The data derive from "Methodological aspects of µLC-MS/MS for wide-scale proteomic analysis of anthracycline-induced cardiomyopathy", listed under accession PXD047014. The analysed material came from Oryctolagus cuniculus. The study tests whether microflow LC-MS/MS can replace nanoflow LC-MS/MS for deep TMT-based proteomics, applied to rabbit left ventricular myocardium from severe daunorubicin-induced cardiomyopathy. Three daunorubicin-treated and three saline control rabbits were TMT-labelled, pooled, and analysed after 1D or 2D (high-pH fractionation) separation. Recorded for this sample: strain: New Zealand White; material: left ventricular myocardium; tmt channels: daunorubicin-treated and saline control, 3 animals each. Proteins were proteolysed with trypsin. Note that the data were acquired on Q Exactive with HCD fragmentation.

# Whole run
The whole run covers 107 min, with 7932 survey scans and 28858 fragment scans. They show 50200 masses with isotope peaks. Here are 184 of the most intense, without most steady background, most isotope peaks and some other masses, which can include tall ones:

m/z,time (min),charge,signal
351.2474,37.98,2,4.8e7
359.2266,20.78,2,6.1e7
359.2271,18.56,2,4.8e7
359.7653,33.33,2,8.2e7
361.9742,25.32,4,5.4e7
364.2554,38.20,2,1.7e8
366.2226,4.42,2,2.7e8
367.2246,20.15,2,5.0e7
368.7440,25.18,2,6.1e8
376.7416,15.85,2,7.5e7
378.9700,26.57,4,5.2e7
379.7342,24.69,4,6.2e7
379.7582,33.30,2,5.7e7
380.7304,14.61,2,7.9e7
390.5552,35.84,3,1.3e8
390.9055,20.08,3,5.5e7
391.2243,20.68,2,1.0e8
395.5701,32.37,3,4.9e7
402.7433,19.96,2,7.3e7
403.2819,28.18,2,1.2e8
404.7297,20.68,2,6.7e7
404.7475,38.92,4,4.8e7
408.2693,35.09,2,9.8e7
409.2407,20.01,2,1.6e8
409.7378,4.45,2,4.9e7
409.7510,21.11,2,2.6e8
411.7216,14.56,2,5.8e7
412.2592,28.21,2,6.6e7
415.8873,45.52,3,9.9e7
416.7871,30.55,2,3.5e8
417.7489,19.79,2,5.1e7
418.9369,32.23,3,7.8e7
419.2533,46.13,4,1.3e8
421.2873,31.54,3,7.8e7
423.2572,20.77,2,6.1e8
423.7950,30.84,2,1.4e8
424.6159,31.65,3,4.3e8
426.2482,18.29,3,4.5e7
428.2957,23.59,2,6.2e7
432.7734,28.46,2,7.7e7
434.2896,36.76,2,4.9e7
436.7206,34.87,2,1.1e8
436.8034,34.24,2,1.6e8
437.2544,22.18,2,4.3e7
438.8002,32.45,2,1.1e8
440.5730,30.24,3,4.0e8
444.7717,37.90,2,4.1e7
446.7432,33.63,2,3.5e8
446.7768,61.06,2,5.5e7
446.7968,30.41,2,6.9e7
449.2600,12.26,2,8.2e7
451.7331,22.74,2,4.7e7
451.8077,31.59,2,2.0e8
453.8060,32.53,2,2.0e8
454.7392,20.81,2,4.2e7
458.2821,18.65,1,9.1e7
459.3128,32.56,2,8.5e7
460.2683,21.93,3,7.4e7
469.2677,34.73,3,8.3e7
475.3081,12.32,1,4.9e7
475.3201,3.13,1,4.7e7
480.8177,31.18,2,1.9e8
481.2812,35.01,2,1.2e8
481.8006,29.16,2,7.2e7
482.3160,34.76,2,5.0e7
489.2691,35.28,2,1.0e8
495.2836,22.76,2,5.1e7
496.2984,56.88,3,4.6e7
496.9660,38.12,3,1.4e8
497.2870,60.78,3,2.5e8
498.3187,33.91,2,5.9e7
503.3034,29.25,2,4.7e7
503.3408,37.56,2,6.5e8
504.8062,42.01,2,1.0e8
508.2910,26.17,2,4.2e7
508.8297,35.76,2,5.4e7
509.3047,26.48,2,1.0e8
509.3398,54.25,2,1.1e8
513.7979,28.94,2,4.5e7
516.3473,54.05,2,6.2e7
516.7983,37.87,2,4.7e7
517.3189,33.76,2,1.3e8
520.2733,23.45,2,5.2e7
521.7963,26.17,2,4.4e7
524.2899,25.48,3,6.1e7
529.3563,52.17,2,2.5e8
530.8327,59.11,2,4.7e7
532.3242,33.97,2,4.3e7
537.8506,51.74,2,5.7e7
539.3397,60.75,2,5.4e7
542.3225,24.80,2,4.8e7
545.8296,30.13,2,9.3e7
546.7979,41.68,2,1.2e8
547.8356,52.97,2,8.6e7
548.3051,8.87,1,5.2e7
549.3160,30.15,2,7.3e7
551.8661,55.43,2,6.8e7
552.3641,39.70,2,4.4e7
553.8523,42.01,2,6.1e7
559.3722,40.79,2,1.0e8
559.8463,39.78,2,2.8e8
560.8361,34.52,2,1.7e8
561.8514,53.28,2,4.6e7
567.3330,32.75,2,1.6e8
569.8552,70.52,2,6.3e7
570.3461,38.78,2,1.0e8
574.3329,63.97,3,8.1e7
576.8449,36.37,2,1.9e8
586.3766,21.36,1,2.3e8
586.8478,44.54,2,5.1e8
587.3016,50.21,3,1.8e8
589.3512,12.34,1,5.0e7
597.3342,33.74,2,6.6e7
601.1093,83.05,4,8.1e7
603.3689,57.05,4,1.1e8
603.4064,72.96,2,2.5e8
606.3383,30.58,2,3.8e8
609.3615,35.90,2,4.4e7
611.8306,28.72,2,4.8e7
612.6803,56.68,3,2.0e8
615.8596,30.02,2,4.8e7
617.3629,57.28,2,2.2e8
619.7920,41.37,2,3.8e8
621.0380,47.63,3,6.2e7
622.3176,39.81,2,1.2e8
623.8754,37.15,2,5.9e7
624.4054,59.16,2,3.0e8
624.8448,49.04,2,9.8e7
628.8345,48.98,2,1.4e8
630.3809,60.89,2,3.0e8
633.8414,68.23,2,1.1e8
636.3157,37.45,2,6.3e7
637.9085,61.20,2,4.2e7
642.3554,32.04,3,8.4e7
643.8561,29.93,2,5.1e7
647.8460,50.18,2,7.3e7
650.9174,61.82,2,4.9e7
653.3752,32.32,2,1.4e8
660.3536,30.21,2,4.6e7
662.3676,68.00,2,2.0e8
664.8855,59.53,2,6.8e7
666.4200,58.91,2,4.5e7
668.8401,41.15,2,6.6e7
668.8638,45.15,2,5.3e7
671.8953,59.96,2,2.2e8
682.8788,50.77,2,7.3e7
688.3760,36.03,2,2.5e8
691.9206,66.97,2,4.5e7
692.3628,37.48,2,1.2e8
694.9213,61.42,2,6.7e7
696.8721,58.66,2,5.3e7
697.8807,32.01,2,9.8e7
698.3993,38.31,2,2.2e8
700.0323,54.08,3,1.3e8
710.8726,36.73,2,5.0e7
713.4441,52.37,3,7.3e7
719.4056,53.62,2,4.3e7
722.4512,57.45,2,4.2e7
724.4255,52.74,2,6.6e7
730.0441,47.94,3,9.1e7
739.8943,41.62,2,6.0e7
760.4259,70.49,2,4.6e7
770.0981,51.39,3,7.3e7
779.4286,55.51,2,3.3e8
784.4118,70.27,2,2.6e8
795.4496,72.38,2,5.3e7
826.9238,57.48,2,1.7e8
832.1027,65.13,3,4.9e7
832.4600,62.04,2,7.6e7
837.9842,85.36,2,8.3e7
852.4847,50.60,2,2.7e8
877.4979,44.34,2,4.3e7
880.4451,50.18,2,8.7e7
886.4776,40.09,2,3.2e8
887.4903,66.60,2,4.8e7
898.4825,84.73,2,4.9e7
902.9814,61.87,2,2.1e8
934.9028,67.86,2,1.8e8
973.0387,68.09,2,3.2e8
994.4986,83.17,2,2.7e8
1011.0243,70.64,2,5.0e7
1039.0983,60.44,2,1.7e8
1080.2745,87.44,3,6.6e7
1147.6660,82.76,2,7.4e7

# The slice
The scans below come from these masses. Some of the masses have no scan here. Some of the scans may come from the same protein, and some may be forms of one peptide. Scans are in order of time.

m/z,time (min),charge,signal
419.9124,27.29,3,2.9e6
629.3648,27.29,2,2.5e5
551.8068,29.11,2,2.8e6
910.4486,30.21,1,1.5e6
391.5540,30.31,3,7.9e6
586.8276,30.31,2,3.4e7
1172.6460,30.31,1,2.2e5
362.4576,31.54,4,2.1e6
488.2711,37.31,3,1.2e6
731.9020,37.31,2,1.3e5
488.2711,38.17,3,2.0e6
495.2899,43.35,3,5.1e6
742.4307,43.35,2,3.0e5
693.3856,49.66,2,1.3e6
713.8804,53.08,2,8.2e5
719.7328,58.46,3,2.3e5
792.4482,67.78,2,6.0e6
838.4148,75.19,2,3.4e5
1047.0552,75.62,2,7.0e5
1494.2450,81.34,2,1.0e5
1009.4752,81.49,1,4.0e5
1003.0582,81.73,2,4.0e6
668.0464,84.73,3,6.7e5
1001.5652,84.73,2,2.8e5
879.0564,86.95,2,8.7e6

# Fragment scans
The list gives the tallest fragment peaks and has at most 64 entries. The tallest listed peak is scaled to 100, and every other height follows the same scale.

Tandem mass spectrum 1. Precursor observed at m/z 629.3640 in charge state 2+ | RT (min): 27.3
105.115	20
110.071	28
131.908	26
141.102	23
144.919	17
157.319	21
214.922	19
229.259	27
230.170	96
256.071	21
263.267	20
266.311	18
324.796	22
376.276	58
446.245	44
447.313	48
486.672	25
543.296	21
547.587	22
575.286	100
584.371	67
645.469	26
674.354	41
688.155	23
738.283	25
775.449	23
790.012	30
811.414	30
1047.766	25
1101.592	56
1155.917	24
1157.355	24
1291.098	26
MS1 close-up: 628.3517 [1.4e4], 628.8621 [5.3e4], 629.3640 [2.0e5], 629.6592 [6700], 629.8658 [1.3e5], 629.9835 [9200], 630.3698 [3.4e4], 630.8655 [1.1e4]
Peak assignments:
y1 +K[TMT6plex] 376.276
y2 +A 447.313
y3 +H 584.371
b2 +[TMT6plex]-TD 446.245
b3 +E 575.286
b4 +V 674.354
b5 +H 811.414
immonium H 110.071
intact tag 230.170
Candidate: [TMT6plex]-TDEVHAK[TMT6plex] (very likely, 95%)

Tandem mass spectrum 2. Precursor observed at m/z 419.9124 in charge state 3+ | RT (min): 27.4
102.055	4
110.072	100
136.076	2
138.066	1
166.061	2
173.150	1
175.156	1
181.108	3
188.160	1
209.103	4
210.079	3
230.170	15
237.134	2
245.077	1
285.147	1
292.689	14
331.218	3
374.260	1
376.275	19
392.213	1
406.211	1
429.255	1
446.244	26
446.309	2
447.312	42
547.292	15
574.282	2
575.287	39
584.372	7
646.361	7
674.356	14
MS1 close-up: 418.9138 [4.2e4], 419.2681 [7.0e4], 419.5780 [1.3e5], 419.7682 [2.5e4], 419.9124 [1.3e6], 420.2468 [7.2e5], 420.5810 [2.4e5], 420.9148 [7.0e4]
The same neutral mass as scan 1, in a different charge state and at about the same time. The peaks in common include that scan's b2, b3, b4, y1, y2 and y3.
Peak assignments:
y1 +K[TMT6plex] 376.275
y2 +A 447.312
y3 +H 584.372
y3++ 292.689
b1 +[TMT6plex]-T 331.218
b2 +D 446.244
b3 +E 575.287
b4 +V 674.356
b5++ +H 406.211
a3 547.292
a4 646.361
int(HA-CO) 181.108
int(HA) 209.103
int(VH) 237.134
int(DE) 245.077
immonium E 102.055
immonium H 110.072
intact tag 230.170
Candidate: [TMT6plex]-TDEVHAK[TMT6plex] (near certain, 99%)

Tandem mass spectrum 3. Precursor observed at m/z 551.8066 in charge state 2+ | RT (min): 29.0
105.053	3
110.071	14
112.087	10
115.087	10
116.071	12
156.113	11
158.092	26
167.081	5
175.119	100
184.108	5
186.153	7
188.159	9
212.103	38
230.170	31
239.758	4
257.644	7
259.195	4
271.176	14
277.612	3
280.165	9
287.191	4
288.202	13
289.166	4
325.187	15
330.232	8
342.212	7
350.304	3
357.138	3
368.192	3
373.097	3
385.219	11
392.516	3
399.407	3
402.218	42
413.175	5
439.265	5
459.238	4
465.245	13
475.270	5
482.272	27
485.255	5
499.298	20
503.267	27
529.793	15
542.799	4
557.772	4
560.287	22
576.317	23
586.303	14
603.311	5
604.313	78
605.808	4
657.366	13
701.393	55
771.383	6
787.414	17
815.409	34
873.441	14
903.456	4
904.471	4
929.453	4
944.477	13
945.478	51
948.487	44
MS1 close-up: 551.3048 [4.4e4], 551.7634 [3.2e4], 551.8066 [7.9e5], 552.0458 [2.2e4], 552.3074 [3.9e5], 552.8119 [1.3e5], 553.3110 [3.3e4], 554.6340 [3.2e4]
Peak assignments:
y1 +R 175.119
y2 +L 288.202
y4 +PN 499.298
y6 +TT 701.393
b1 +[TMT6plex]-G 287.191
b2 +D 402.218
b3 +T 503.267
b4 +T 604.313
b6 +PN 815.409
y1-NH3 158.092
y2-NH3 271.176
y3-NH3 385.219
y4-NH3 482.272
b3-H2O 485.255
b4-H2O 586.303
a1 259.195
a3 475.270
a4 576.317
a6 787.414
parent-H2O++ 542.799
int(PN-CO) 184.108
int(PN) 212.103
int(PNL) 325.187
immonium R-NH3 112.087
intact tag 230.170
Candidate: [TMT6plex]-GDTTPNLR (near certain, 98%)

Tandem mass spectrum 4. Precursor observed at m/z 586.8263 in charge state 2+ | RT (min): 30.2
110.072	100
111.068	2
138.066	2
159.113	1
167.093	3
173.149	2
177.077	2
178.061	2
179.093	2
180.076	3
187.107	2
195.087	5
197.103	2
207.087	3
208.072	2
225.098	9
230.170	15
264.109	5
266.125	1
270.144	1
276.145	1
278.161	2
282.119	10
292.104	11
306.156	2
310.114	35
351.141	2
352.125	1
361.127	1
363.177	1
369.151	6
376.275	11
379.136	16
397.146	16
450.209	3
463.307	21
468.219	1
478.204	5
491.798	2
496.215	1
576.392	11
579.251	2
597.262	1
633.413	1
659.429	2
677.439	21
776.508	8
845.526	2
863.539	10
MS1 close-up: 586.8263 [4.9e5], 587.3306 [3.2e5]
Peak assignments:
y1 +K[TMT6plex] 376.275
y2 +S 463.307
y3 +L 576.392
y4 +T 677.439
y5 +V 776.508
y6 +S 863.539
b3 +DGH 310.114
b4 +S 397.146
b5 +V 496.215
b6 +T 597.262
y4-H2O 659.429
y6-H2O 845.526
y7-H2O++ 491.798
b3-H2O 292.104
b4-H2O 379.136
b5-H2O 478.204
b6-H2O 579.251
a3 282.119
a4 369.151
a5 468.219
int(SV-CO) 159.113
int(GH-CO) 167.093
int(SV) 187.107
int(GH) 195.087
int(HS-CO) 197.103
int(HS-H2O) 207.087
int(HS) 225.098
immonium H 110.072
intact tag 230.170
Candidate: DGHSVTLSK[TMT6plex] (near certain, 99%)

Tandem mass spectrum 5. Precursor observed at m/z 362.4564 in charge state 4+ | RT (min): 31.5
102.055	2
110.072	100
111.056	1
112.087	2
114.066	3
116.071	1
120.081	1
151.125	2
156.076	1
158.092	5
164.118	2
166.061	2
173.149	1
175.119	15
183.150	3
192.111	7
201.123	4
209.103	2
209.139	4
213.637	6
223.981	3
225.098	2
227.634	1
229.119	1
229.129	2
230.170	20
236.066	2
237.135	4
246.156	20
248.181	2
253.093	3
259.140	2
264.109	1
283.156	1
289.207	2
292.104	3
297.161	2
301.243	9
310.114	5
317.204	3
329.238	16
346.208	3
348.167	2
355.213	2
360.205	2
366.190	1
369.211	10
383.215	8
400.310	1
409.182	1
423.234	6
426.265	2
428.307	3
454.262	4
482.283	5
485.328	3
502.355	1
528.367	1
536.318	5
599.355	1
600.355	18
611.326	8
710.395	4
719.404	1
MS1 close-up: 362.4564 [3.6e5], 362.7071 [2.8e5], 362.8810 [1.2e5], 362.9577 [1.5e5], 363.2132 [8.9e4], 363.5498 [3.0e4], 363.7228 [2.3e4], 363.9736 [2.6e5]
Peak assignments:
y1 +R 175.119
y2 +A 246.156
y3 +H 383.215
y3++ 192.111
y4 +V 482.283
y5 +E 611.326
y6 +V 710.395
y7+++ +H 283.156
b1 +[TMT6plex]-V 329.238
b2 +V 428.307
b3 +G 485.328
b4 +D 600.355
b5++ +H 369.211
y1-NH3 158.092
y2-NH3 229.129
y3-NH3 366.190
y5-H2O++ 297.161
b5-H2O 719.404
b5-H2O++ 360.205
a1 301.243
a2 400.310
int(VE-CO) 201.123
int(HA) 209.103
int(HV-CO) 209.139
int(DH-CO) 225.098
int(VE) 229.119
int(HV) 237.135
int(DH) 253.093
int(GDH) 310.114
int(VGDH) 409.182
immonium E 102.055
immonium H 110.072
immonium R-NH3 112.087
intact tag 230.170
Candidate: [TMT6plex]-VVGDHVEVHAR (near certain, 99%)

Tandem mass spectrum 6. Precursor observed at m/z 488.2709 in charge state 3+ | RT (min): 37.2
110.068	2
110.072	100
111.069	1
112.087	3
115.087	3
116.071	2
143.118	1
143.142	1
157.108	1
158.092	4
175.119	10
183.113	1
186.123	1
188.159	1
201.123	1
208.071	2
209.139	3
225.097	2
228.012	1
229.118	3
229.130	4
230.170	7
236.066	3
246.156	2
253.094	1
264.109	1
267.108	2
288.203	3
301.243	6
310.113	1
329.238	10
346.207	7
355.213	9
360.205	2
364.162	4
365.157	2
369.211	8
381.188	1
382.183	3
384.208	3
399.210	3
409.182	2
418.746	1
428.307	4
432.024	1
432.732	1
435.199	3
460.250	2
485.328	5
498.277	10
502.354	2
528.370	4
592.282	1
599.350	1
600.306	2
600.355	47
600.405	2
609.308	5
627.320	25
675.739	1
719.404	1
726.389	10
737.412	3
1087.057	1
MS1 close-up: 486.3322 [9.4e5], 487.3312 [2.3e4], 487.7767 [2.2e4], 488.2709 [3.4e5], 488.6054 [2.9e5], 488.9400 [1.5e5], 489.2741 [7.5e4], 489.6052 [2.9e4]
Against scan 5, the neutral mass is about 15.99 Da heavier. Shared peaks include that scan's b1, b2, b3, b4, b5++, y1 and y2. Shifted by that mass: that scan's y3 to 399.210, y4 to 498.277, y5 to 627.320, y6 to 726.389.
Peak assignments:
y1 +R 175.119
y2 +A 246.156
y3 +H[Oxidation] 399.210
y4 +V 498.277
y5 +E 627.320
y6 +V 726.389
b1 +[TMT6plex]-V 329.238
b2 +V 428.307
b3 +G 485.328
b4 +D 600.355
b5 +H 737.412
b5++ 369.211
b6++ +V 418.746
y1-H2O 157.108
y1-NH3 158.092
y2-NH3 229.130
y3-NH3 382.183
y5-H2O 609.308
b5-H2O 719.404
b5-H2O++ 360.205
a1 301.243
int(VE-CO) 201.123
int(H[Oxidation]A) 225.097
int(VE) 229.118
int(DH) 253.094
int(GDH) 310.113
int(VGDH) 409.182
immonium H 110.072
immonium R-NH3 112.087
intact tag 230.170
Candidate: [TMT6plex]-VVGDHVEVH[Oxidation]AR (very likely, 90%)

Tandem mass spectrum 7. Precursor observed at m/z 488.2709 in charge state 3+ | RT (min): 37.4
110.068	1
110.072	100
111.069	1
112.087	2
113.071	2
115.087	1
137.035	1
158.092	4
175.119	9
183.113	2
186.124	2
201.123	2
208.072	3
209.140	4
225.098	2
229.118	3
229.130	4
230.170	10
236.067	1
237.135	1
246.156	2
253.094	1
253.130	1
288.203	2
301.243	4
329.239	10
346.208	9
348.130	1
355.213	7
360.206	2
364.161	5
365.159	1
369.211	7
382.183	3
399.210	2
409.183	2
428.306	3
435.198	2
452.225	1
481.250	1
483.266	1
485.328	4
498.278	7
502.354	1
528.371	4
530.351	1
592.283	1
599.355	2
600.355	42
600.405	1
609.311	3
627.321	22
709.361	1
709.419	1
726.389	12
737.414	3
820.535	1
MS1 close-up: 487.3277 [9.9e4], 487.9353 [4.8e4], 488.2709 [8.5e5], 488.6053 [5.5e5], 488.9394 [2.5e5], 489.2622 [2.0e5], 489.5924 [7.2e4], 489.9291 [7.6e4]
The same precursor as scan 6 and at about the same time. Recurring here: that scan's b5, b5++, y1, y2, y3, y4, y5 and y6.
Peak assignments:
y1 +R 175.119
y2 +A 246.156
y3 +H[Oxidation] 399.210
y4 +V 498.278
y5 +E 627.321
y6 +V 726.389
b1 +[TMT6plex]-V 329.239
b2 +V 428.306
b3 +G 485.328
b4 +D 600.355
b5 +H 737.414
b5++ 369.211
b7++ +VE 483.266
y1-NH3 158.092
y2-NH3 229.130
y3-NH3 382.183
y4-NH3 481.250
y5-H2O 609.311
y6-NH3 709.361
b5-H2O++ 360.206
a1 301.243
a5 709.419
int(VE-CO) 201.123
int(HV-CO) 209.140
int(H[Oxidation]A) 225.098
int(VE) 229.118
int(HV) 237.135
int(DH) 253.094
int(VH[Oxidation]) 253.130
int(VGDH) 409.183
immonium H 110.072
immonium R-NH3 112.087
intact tag 230.170
Candidate: [TMT6plex]-VVGDHVEVH[Oxidation]AR (very likely, 90%)

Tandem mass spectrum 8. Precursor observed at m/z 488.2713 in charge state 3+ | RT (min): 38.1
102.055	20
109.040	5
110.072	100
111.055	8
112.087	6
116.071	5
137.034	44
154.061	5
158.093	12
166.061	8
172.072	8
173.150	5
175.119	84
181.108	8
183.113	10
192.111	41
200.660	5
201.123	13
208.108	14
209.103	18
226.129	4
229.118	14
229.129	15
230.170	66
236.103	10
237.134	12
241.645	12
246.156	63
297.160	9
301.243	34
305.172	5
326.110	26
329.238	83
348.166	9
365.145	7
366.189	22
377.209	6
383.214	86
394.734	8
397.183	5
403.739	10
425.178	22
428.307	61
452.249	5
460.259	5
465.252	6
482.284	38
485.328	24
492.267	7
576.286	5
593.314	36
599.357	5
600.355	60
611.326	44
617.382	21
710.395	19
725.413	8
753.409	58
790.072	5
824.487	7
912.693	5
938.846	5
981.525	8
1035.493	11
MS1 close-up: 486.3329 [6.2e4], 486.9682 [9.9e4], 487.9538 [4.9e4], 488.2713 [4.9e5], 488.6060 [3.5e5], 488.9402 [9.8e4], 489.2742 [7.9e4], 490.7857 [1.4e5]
Same precursor as scan 6. A modification may sit on another residue here, which would move the fragments between the two sites. Recurring here: scan 6's b1, b2, b3, b4, y1 and y2.
Peak assignments:
y1 +R 175.119
y2 +A 246.156
y3 +H 383.214
y3++ 192.111
y4 +V 482.284
y4++ 241.645
y5 +E 611.326
y6 +V 710.395
y9 +GDH[Oxidation] 1035.493
b1 +[TMT6plex]-V 329.238
b2 +V 428.307
b3 +G 485.328
b4 +D 600.355
b5 +H[Oxidation] 753.409
b5++ 377.209
b7 +VE 981.525
y1-NH3 158.093
y2-NH3 229.129
y3-NH3 366.189
y4-NH3 465.252
y5-H2O 593.314
y5-H2O++ 297.160
a1 301.243
a5 725.413
int(HA-CO) 181.108
int(VE-CO) 201.123
int(HA) 209.103
int(VE) 229.118
int(VH) 237.134
int(GDH[Oxidation]) 326.110
int(VGDH[Oxidation]) 425.178
immonium E 102.055
immonium H 110.072
immonium R-NH3 112.087
intact tag 230.170
Candidate: [TMT6plex]-VVGDH[Oxidation]VEVHAR (very likely, 90%)

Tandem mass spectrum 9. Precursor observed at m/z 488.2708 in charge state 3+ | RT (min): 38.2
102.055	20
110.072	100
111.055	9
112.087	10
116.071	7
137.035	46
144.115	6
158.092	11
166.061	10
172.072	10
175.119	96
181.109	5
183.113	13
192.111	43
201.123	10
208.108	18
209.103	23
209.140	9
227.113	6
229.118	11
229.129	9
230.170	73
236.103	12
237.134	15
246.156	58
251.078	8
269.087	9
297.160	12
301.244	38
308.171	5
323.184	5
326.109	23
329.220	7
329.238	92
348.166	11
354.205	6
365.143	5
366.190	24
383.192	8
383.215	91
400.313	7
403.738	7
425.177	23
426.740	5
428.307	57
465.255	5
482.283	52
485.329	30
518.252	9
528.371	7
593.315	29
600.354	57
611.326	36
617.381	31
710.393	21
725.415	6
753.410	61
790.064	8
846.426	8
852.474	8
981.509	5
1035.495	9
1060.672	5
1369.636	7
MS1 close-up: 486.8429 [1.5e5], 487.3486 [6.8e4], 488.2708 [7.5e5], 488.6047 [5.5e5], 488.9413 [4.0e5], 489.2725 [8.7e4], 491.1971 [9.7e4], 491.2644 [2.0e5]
The same precursor as scan 6. A modification may sit on another residue here, which would move the fragments between the two sites. Recurring here: scan 6's b1, b2, b3, b4, y1 and y2.
Peak assignments:
y1 +R 175.119
y2 +A 246.156
y3 +H 383.215
y3++ 192.111
y4 +V 482.283
y5 +E 611.326
y6 +V 710.393
y9 +GDH[Oxidation] 1035.495
y9++ 518.252
b1 +[TMT6plex]-V 329.238
b2 +V 428.307
b3 +G 485.329
b4 +D 600.354
b5 +H[Oxidation] 753.410
b6 +V 852.474
b6++ 426.740
y1-NH3 158.092
y2-NH3 229.129
y3-NH3 366.190
y4-NH3 465.255
y5-H2O 593.315
y5-H2O++ 297.160
y7-NH3 846.426
a1 301.244
a2 400.313
a5 725.415
int(HA-CO) 181.109
int(VE-CO) 201.123
int(HA) 209.103
int(VH-CO) 209.140
int(VE) 229.118
int(VH) 237.134
int(DH[Oxidation]) 269.087
int(VHA) 308.171
int(GDH[Oxidation]) 326.109
int(VGDH[Oxidation]) 425.177
immonium E 102.055
immonium H 110.072
immonium R-NH3 112.087
intact tag 230.170
Candidate: [TMT6plex]-VVGDH[Oxidation]VEVHAR (very likely, 90%)

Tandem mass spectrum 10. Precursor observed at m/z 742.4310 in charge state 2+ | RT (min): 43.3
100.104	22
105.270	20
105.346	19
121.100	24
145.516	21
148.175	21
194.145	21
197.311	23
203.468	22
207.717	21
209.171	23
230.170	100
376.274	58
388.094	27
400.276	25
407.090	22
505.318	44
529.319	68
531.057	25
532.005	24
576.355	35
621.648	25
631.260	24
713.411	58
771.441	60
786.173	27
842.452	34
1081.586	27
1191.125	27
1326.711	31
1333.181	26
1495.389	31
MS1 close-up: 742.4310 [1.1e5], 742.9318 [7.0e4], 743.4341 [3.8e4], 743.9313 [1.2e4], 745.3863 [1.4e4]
Peak assignments:
y1 +K[TMT6plex] 376.274
y2 +E 505.318
y3 +A 576.355
y4 +H 713.411
y5 +E 842.452
b2 +[TMT6plex]-VA 400.276
b3 +E 529.319
b5 +IE 771.441
intact tag 230.170
Candidate: [TMT6plex]-VAEIEHAEK[TMT6plex] (near certain, 99%)

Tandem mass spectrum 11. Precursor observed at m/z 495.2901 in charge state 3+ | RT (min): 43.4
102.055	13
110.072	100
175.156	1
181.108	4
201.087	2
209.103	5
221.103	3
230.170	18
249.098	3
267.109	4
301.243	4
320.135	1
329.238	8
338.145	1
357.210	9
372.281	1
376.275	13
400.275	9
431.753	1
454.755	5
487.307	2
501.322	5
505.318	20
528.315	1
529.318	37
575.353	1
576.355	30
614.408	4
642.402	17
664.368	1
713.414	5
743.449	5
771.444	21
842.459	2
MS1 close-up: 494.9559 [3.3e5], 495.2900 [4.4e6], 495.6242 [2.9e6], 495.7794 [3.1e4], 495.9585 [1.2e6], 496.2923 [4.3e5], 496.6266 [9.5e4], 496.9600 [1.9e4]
Same neutral mass as scan 10, in a different charge state and at about the same time. Recurring here: scan 10's b2, b3, b5, y1, y2, y3, y4 and y5.
Peak assignments:
y1 +K[TMT6plex] 376.275
y2 +E 505.318
y3 +A 576.355
y4 +H 713.414
y4++ 357.210
y5 +E 842.459
b1 +[TMT6plex]-V 329.238
b2 +A 400.275
b3 +E 529.318
b4 +I 642.402
b5 +E 771.444
b6++ +H 454.755
y2-H2O 487.307
a1 301.243
a2 372.281
a3 501.322
a4 614.408
a5 743.449
int(HA-CO) 181.108
int(AE) 201.087
int(HA) 209.103
int(EH-H2O) 249.098
int(EH) 267.109
int(EHA-H2O) 320.135
int(EHA) 338.145
immonium E 102.055
immonium H 110.072
intact tag 230.170
Candidate: [TMT6plex]-VAEIEHAEK[TMT6plex] (near certain, 99%)

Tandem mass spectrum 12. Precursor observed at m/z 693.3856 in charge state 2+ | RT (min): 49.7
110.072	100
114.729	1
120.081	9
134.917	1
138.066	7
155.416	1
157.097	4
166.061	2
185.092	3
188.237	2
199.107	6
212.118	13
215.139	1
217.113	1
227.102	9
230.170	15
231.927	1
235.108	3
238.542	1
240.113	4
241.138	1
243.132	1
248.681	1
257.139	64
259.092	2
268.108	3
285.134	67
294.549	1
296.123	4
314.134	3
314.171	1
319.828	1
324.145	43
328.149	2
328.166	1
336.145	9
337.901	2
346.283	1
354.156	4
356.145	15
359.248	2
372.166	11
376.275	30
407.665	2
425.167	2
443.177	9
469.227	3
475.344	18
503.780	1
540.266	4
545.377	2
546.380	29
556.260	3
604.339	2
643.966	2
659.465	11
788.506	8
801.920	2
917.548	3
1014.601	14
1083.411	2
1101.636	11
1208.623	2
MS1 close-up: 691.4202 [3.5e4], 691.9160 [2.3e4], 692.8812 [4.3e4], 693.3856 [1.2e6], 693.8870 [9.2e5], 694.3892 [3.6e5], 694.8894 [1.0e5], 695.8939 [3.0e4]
Peak assignments:
y1 +K[TMT6plex] 376.275
y2 +V 475.344
y3 +A 546.380
y4 +I 659.465
y5 +E 788.506
y6 +E 917.548
y7 +P 1014.601
y8 +S 1101.636
b2 +HF 285.134
b3 +S 372.166
y1-NH3 359.248
b3-H2O 354.156
a2 257.139
int(SP-CO) 157.097
int(SP) 185.092
int(PE-CO) 199.107
int(EI-CO) 215.139
int(PE) 227.102
int(FS) 235.108
int(EI) 243.132
int(EE) 259.092
int(SPE-H2O) 296.123
int(SPE) 314.134
int(EIA) 314.171
int(PEE) 356.145
int(SPEE) 443.177
int(PEEI) 469.227
int(PEEIA) 540.266
immonium H 110.072
immonium F 120.081
intact tag 230.170
Candidate: HFSPEEIAVK[TMT6plex] (near certain, 99%)

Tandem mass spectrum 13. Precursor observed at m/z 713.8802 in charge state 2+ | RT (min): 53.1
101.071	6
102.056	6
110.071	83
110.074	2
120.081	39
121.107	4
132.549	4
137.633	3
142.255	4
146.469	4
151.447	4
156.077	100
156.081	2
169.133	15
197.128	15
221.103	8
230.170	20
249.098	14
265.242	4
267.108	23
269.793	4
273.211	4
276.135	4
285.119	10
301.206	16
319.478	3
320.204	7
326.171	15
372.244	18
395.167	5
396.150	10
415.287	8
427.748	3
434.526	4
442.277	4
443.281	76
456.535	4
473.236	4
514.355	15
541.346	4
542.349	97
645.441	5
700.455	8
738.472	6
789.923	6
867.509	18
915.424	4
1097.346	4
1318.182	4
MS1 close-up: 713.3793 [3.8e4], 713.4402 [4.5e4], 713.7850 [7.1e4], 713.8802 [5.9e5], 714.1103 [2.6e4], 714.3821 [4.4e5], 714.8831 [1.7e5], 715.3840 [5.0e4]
Peak assignments:
y1 +H 156.077
y2 +E 285.119
b1 +[TMT6plex]-A 301.206
b2 +A 372.244
b3 +A 443.281
b4 +V 542.349
b6 +PV 738.472
b7 +E 867.509
y2-H2O 267.108
y3-H2O 395.167
y3-NH3 396.150
a1 273.211
a3 415.287
a4 514.355
int(VP-CO) 169.133
int(VP) 197.128
int(FQ) 276.135
int(PVE) 326.171
int(PVEF) 473.236
immonium Q 101.071
immonium E 102.056
immonium H 110.071
immonium F 120.081
intact tag 230.170
Candidate: [TMT6plex]-AAAVPVEFQEH (near certain, 99%)

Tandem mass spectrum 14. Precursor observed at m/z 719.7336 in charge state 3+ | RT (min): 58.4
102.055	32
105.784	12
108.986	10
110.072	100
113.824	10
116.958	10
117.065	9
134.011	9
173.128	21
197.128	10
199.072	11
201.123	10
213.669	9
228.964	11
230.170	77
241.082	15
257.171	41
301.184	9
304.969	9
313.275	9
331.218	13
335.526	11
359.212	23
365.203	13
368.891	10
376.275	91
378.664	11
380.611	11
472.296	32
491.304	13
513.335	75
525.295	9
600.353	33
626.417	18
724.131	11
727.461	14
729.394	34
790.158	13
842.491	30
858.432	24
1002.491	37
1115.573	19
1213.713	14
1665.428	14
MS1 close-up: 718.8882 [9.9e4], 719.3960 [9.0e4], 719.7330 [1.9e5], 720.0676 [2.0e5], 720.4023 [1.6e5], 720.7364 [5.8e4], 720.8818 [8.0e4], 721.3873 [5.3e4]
Peak assignments:
y1 +K[TMT6plex] 376.275
y2 +H 513.335
y2++ 257.171
y3 +L 626.417
y4 +T 727.461
y5 +D 842.491
b1 +[TMT6plex]-E 359.212
b2 +L 472.296
b3 +Q 600.353
b4 +E 729.394
b5 +E 858.432
b7 +SG 1002.491
b8 +L 1115.573
a1 331.218
int(TV-CO) 173.128
int(TV) 201.123
immonium E 102.055
immonium H 110.072
intact tag 230.170
Candidate: [TMT6plex]-ELQEESGLTVDTLHK[TMT6plex] (near certain, 99%)

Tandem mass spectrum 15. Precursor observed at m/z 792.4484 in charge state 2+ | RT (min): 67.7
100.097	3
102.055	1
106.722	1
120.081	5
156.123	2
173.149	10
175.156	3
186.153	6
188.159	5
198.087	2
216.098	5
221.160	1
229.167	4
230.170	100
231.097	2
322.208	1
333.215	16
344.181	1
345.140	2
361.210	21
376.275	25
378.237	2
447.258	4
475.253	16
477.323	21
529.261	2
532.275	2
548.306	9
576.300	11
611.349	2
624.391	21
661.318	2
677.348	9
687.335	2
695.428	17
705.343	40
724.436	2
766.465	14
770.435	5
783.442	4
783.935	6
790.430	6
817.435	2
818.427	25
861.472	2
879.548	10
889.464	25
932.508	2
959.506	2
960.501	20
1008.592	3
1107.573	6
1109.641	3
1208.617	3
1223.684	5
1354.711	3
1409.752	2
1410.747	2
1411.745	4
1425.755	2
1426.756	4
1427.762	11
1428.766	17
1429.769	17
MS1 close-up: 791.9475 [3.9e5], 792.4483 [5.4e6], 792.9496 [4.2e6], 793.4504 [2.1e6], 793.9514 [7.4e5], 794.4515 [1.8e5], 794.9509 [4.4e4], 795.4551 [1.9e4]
Peak assignments:
y1 +K[TMT6plex] 376.275
y2 +T 477.323
y3 +F 624.391
y4 +A 695.428
y5 +A 766.465
y6 +L 879.548
y7 +E 1008.592
y8 +T 1109.641
y9 +N 1223.684
b1 +[TMT6plex]-M 361.210
b2 +N 475.253
b3 +T 576.300
b4 +E 705.343
b5 +L 818.427
b6 +A 889.464
b7 +A 960.501
b8 +F 1107.573
b9 +T 1208.617
b4-H2O 687.335
a1 333.215
a2 447.258
a3 548.306
a4 677.348
a5 790.430
a6 861.472
a7 932.508
parent-H2O++ 783.442
parent-NH3++ 783.935
int(NT-H2O) 198.087
int(NT) 216.098
int(TE) 231.097
int(TEL) 344.181
int(NTE) 345.140
immonium E 102.055
immonium F 120.081
intact tag 230.170
Candidate: [TMT6plex]-MNTELAAFTK[TMT6plex] (near certain, 99%)

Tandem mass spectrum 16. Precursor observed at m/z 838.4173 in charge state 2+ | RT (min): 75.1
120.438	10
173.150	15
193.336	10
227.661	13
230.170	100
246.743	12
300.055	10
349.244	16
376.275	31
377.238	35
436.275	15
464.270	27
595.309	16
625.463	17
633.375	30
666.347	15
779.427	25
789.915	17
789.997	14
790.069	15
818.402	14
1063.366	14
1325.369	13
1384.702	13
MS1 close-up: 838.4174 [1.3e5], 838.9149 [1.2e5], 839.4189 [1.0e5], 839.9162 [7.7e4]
Peak assignments:
y1 +K[TMT6plex] 376.275
y3 +QE 633.375
b1 +[TMT6plex]-F 377.238
b2 +S 464.270
b3 +M 595.309
b4 +A 666.347
b5 +L 779.427
a1 349.244
a2 436.275
intact tag 230.170
Candidate: [TMT6plex]-FSMALC[Methylthio]DQEK[TMT6plex] (near certain, 99%)

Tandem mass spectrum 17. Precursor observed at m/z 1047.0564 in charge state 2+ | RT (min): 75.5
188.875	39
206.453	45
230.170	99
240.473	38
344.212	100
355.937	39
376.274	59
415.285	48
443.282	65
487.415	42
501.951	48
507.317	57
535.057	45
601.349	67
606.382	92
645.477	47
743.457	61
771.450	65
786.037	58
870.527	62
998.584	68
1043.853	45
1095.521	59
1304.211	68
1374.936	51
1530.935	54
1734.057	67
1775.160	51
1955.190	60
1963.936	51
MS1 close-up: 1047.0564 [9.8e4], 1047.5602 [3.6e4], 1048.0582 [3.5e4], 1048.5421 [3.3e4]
Peak assignments:
y1 +K[TMT6plex] 376.274
y2 +M 507.317
y3 +V 606.382
y8 1095.521
b1 +[TMT6plex]-N 344.212
b2 +V 443.282
b4 +GT 601.349
b6 +GL 771.450
b7 +V 870.527
b9 +GA 998.584
a2 415.285
a6 743.457
intact tag 230.170
Candidate: [TMT6plex]-NVGTGLVGAPAC[Methylthio]GDVMK[TMT6plex] (near certain, 99%)

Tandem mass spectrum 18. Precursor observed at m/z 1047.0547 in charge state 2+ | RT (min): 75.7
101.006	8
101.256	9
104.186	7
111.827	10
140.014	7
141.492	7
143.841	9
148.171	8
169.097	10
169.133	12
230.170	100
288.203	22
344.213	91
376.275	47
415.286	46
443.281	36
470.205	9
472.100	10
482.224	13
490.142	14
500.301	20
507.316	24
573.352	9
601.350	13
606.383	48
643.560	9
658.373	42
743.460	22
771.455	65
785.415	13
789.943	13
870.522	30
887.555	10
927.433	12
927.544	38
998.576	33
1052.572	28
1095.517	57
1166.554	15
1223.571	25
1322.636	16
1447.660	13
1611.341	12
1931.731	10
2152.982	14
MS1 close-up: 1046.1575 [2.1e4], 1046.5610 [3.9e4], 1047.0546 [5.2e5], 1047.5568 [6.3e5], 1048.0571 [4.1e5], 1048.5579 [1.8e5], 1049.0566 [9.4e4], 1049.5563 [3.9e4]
The same precursor as scan 17 and at about the same time. Shared peaks include that scan's b4, b6, b7, b9, y1, y2, y3 and y8.
Peak assignments:
y1 +K[TMT6plex] 376.275
y2 +M 507.316
y3 +V 606.383
y6 +C[Methylthio]GD 927.433
y8 +PA 1095.517
y9 +A 1166.554
y10 +G 1223.571
y11 +V 1322.636
b1 +[TMT6plex]-N 344.213
b2 +V 443.281
b3 +G 500.301
b4 +T 601.350
b5 +G 658.373
b6 +L 771.455
b7 +V 870.522
b8 +G 927.544
b9 +A 998.576
a2 415.286
a4 573.352
a6 743.460
int(AP) 169.097
int(PAC[Methylthio]GD) 490.142
intact tag 230.170
Candidate: [TMT6plex]-NVGTGLVGAPAC[Methylthio]GDVMK[TMT6plex] (near certain, 99%)

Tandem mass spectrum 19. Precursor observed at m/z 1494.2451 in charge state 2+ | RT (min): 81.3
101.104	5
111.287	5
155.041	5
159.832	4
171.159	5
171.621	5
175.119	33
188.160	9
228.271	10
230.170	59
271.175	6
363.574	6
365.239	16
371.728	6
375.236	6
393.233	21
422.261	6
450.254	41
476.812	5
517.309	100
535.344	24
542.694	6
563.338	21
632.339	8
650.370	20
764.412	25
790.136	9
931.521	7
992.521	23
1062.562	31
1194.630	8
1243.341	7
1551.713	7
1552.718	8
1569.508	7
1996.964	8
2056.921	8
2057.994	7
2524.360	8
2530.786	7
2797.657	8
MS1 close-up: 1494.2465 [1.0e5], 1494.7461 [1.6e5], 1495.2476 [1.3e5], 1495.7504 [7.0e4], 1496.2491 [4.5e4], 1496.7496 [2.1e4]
Peak assignments:
y1 +R 175.119
y3 +SL 375.236
y5 +AA 517.309
y6 +D 632.339
y9 +TVV 931.521
y10 +M 1062.562
y15 1551.713
b1 +[TMT6plex]-Y 393.233
b2 +G 450.254
b3 +I 563.338
b4 +S 650.370
b5 +N 764.412
b7 +ID 992.521
b9 +TT 1194.630
y2-NH3 271.175
a1 365.239
a2 422.261
a3 535.344
intact tag 230.170
y15 13C 1552.718
Candidate: [TMT6plex]-YGISNIDTTIEGTSEDMTVVDAASLR (near certain, 99%)

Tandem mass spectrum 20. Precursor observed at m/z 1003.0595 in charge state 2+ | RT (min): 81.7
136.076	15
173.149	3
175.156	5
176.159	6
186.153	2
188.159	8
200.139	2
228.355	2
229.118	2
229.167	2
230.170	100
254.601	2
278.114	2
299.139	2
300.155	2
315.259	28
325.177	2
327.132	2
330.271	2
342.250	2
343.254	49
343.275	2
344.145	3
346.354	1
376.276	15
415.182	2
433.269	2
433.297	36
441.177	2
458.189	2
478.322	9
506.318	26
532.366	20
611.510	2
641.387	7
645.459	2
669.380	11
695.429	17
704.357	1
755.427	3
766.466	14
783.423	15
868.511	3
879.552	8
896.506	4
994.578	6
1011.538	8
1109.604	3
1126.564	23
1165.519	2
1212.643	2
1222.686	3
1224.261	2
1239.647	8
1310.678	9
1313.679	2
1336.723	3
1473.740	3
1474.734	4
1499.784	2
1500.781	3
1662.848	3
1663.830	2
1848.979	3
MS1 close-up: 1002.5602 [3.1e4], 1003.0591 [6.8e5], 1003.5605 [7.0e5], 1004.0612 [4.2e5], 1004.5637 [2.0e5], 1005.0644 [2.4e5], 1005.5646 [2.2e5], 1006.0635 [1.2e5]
Peak assignments:
y1 +K[TMT6plex] 376.276
y2 +G 433.297
y3 +V 532.366
y4 +Y 695.429
y5 +A 766.466
y6 +I 879.552
y7 +D 994.578
y8 +D 1109.604
y9 +L 1222.686
y10 +N 1336.723
y11 +Y 1499.784
y12 +Y 1662.848
b1 +[TMT6plex]-L 343.254
b2 +Y 506.318
b3 +Y 669.380
b4 +N 783.423
b5 +L 896.506
b6 +D 1011.538
b7 +D 1126.564
b8 +I 1239.647
b9 +A 1310.678
b10 +Y 1473.740
a1 315.259
a2 478.322
a3 641.387
a4 755.427
a5 868.511
int(LD) 229.118
int(YN) 278.114
int(YY-CO) 299.139
int(DIA) 300.155
int(YY) 327.132
int(LDD) 344.145
int(DDIA) 415.182
int(YYN) 441.177
int(NLDD) 458.189
immonium Y 136.076
intact tag 230.170
b10 13C 1474.734
y11 13C 1500.781
Candidate: [TMT6plex]-LYYNLDDIAYVGK[TMT6plex] (near certain, 99%)

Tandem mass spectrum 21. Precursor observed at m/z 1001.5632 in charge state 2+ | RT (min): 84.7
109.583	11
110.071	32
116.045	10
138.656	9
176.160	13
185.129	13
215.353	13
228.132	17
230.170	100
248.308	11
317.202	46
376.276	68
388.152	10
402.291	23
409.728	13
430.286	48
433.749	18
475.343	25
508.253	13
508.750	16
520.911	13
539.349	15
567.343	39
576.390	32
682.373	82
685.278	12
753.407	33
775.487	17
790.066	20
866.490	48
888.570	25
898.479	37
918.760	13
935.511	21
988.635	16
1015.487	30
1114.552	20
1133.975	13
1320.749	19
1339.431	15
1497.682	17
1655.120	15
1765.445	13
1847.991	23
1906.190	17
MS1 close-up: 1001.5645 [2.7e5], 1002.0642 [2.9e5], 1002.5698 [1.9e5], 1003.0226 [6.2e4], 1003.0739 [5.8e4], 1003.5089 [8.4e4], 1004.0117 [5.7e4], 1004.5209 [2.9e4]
Peak assignments:
y1 +K[TMT6plex] 376.276
y2 +V 475.343
y3 +T 576.390
y5 +AQ 775.487
y6 +L 888.570
y10 1320.749
b1 +[TMT6plex]-S 317.202
b2 +L 430.286
b3 +H 567.343
b4 +D 682.373
b5 +A 753.407
b6 +L 866.490
b7 +C[Methylthio] 1015.487
b8 +V 1114.552
a2 402.291
a3 539.349
int(AL) 185.129
immonium H 110.071
intact tag 230.170
Candidate: [TMT6plex]-SLHDALC[Methylthio]VLAQTVK[TMT6plex] (near certain, 99%)

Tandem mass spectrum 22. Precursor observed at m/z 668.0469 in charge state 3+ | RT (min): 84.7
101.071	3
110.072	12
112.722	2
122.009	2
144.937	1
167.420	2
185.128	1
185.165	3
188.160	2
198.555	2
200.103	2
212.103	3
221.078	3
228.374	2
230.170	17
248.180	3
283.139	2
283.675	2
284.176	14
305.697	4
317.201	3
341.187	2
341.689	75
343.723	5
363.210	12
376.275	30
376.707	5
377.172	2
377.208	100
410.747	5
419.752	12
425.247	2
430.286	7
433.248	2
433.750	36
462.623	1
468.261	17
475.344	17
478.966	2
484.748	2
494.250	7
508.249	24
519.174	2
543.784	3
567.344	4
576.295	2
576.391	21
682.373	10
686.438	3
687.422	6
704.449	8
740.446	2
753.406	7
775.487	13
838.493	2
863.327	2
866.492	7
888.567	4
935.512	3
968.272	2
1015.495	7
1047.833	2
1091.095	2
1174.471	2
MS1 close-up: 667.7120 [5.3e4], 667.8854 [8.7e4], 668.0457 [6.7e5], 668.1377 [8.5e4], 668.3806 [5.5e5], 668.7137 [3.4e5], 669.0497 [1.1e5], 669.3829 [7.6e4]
The same neutral mass as scan 21, in a different charge state and at about the same time. Shared peaks include scan 21's b5, b6, b7, y1, y2, y3, y5 and y6.
Peak assignments:
y1 +K[TMT6plex] 376.275
y2 +V 475.344
y3 +T 576.391
y4 +Q 704.449
y5 +A 775.487
y6 +L 888.567
b1 +[TMT6plex]-S 317.201
b2 +L 430.286
b3 +H 567.344
b3++ 284.176
b4 +D 682.373
b4++ 341.689
b5 +A 753.406
b5++ 377.208
b6 +L 866.492
b6++ 433.750
b7 +C[Methylthio] 1015.495
b7++ 508.249
y4-H2O 686.438
y4-NH3 687.422
y4-H2O++ 343.723
a6 838.493
int(AL) 185.128
int(AQ) 200.103
immonium Q 101.071
immonium H 110.072
intact tag 230.170
Candidate: [TMT6plex]-SLHDALC[Methylthio]VLAQTVK[TMT6plex] (near certain, 99%)

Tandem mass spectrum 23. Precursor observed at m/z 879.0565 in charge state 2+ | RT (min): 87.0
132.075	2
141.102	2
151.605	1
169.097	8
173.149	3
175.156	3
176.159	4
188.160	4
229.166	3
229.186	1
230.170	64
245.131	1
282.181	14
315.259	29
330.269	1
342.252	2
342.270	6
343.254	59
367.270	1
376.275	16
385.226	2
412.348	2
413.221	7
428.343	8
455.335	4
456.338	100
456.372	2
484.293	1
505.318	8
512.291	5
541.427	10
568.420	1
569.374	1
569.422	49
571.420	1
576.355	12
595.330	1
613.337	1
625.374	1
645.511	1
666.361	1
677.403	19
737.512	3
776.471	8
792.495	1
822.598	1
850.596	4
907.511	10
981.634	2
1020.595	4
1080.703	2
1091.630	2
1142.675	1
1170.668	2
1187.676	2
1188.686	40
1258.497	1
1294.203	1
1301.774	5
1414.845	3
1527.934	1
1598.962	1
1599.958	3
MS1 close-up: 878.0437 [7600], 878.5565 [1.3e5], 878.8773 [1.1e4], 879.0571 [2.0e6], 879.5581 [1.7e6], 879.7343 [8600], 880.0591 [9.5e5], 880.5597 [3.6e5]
Peak assignments:
y1 +K[TMT6plex] 376.275
y2 +E 505.318
y3 +A 576.355
y4 +T 677.403
y5 +V 776.471
y6 +M 907.511
y7 +L 1020.595
y8 +A 1091.630
y9 +P 1188.686
y10 +I 1301.774
y11 +L 1414.845
b1 +[TMT6plex]-I 343.254
b2 +L 456.338
b3 +I 569.422
b5 +PA 737.512
b6 +L 850.596
b7 +M 981.634
b8 +V 1080.703
y9-H2O 1170.668
a1 315.259
a2 428.343
a3 541.427
a6 822.598
int(PA-CO) 141.102
int(PA) 169.097
int(LM) 245.131
int(IPA) 282.181
int(PALM) 413.221
int(PALMV) 512.291
int(PALMVT) 613.337
intact tag 230.170
Candidate: [TMT6plex]-ILIPALMVTAEK[TMT6plex] (near certain, 99%)

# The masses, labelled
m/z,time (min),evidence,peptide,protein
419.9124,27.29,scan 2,[TMT6plex]-TDEVHAK[TMT6plex],DDX1
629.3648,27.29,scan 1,[TMT6plex]-TDEVHAK[TMT6plex],DDX1
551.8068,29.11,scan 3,[TMT6plex]-GDTTPNLR,ANK3
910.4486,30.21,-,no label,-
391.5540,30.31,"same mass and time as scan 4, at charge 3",DGHSVTLSK[TMT6plex],S100A10
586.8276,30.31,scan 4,DGHSVTLSK[TMT6plex],S100A10
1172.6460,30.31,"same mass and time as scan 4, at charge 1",DGHSVTLSK[TMT6plex],S100A10
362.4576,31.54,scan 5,[TMT6plex]-VVGDHVEVHAR,HSPB6
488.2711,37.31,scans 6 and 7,[TMT6plex]-VVGDHVEVH[Oxidation]AR,HSPB6
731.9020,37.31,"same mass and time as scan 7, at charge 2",[TMT6plex]-VVGDHVEVH[Oxidation]AR,HSPB6
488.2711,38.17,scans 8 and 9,[TMT6plex]-VVGDH[Oxidation]VEVHAR,HSPB6
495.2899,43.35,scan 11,[TMT6plex]-VAEIEHAEK[TMT6plex],CCT2
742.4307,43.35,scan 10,[TMT6plex]-VAEIEHAEK[TMT6plex],CCT2
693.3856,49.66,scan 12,HFSPEEIAVK[TMT6plex],HSPB6
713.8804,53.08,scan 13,[TMT6plex]-AAAVPVEFQEH,IDH3B
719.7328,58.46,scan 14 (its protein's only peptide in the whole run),[TMT6plex]-ELQEESGLTVDTLHK[TMT6plex],NUDT1 (rests on one peptide)
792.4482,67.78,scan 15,[TMT6plex]-MNTELAAFTK[TMT6plex],S100A10
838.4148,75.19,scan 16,[TMT6plex]-FSMALC[Methylthio]DQEK[TMT6plex],PLA2G4A
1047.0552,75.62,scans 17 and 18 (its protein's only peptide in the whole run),[TMT6plex]-NVGTGLVGAPAC[Methylthio]GDVMK[TMT6plex],ISCU (rests on one peptide)
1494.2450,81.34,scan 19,[TMT6plex]-YGISNIDTTIEGTSEDMTVVDAASLR,MFF
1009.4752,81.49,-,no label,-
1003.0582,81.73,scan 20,[TMT6plex]-LYYNLDDIAYVGK[TMT6plex],DBT
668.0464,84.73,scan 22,[TMT6plex]-SLHDALC[Methylthio]VLAQTVK[TMT6plex],CCT2
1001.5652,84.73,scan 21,[TMT6plex]-SLHDALC[Methylthio]VLAQTVK[TMT6plex],CCT2
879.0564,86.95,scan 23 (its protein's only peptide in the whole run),[TMT6plex]-ILIPALMVTAEK[TMT6plex],ADAM2 (rests on one peptide)

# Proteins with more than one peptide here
- Scans 4 and 15: 2 peptides of Protein S100-A10 (S100A10, G1SNE8). These scans cover residues 70-78 and 85-94 of its 198 residues.
- Scans 5, 6, 7, 8, 9 and 12: 2 peptides of Heat shock protein family B (small) member 6 (HSPB6, G1U1F6). These scans cover residues 82-102 of its 192 residues.
- Scans 10, 11, 21 and 22: 2 peptides of T-complex protein 1 subunit beta (CCT2, A0A5F9DM38). These scans cover residues 305-313 and 430-443 of its 576 residues.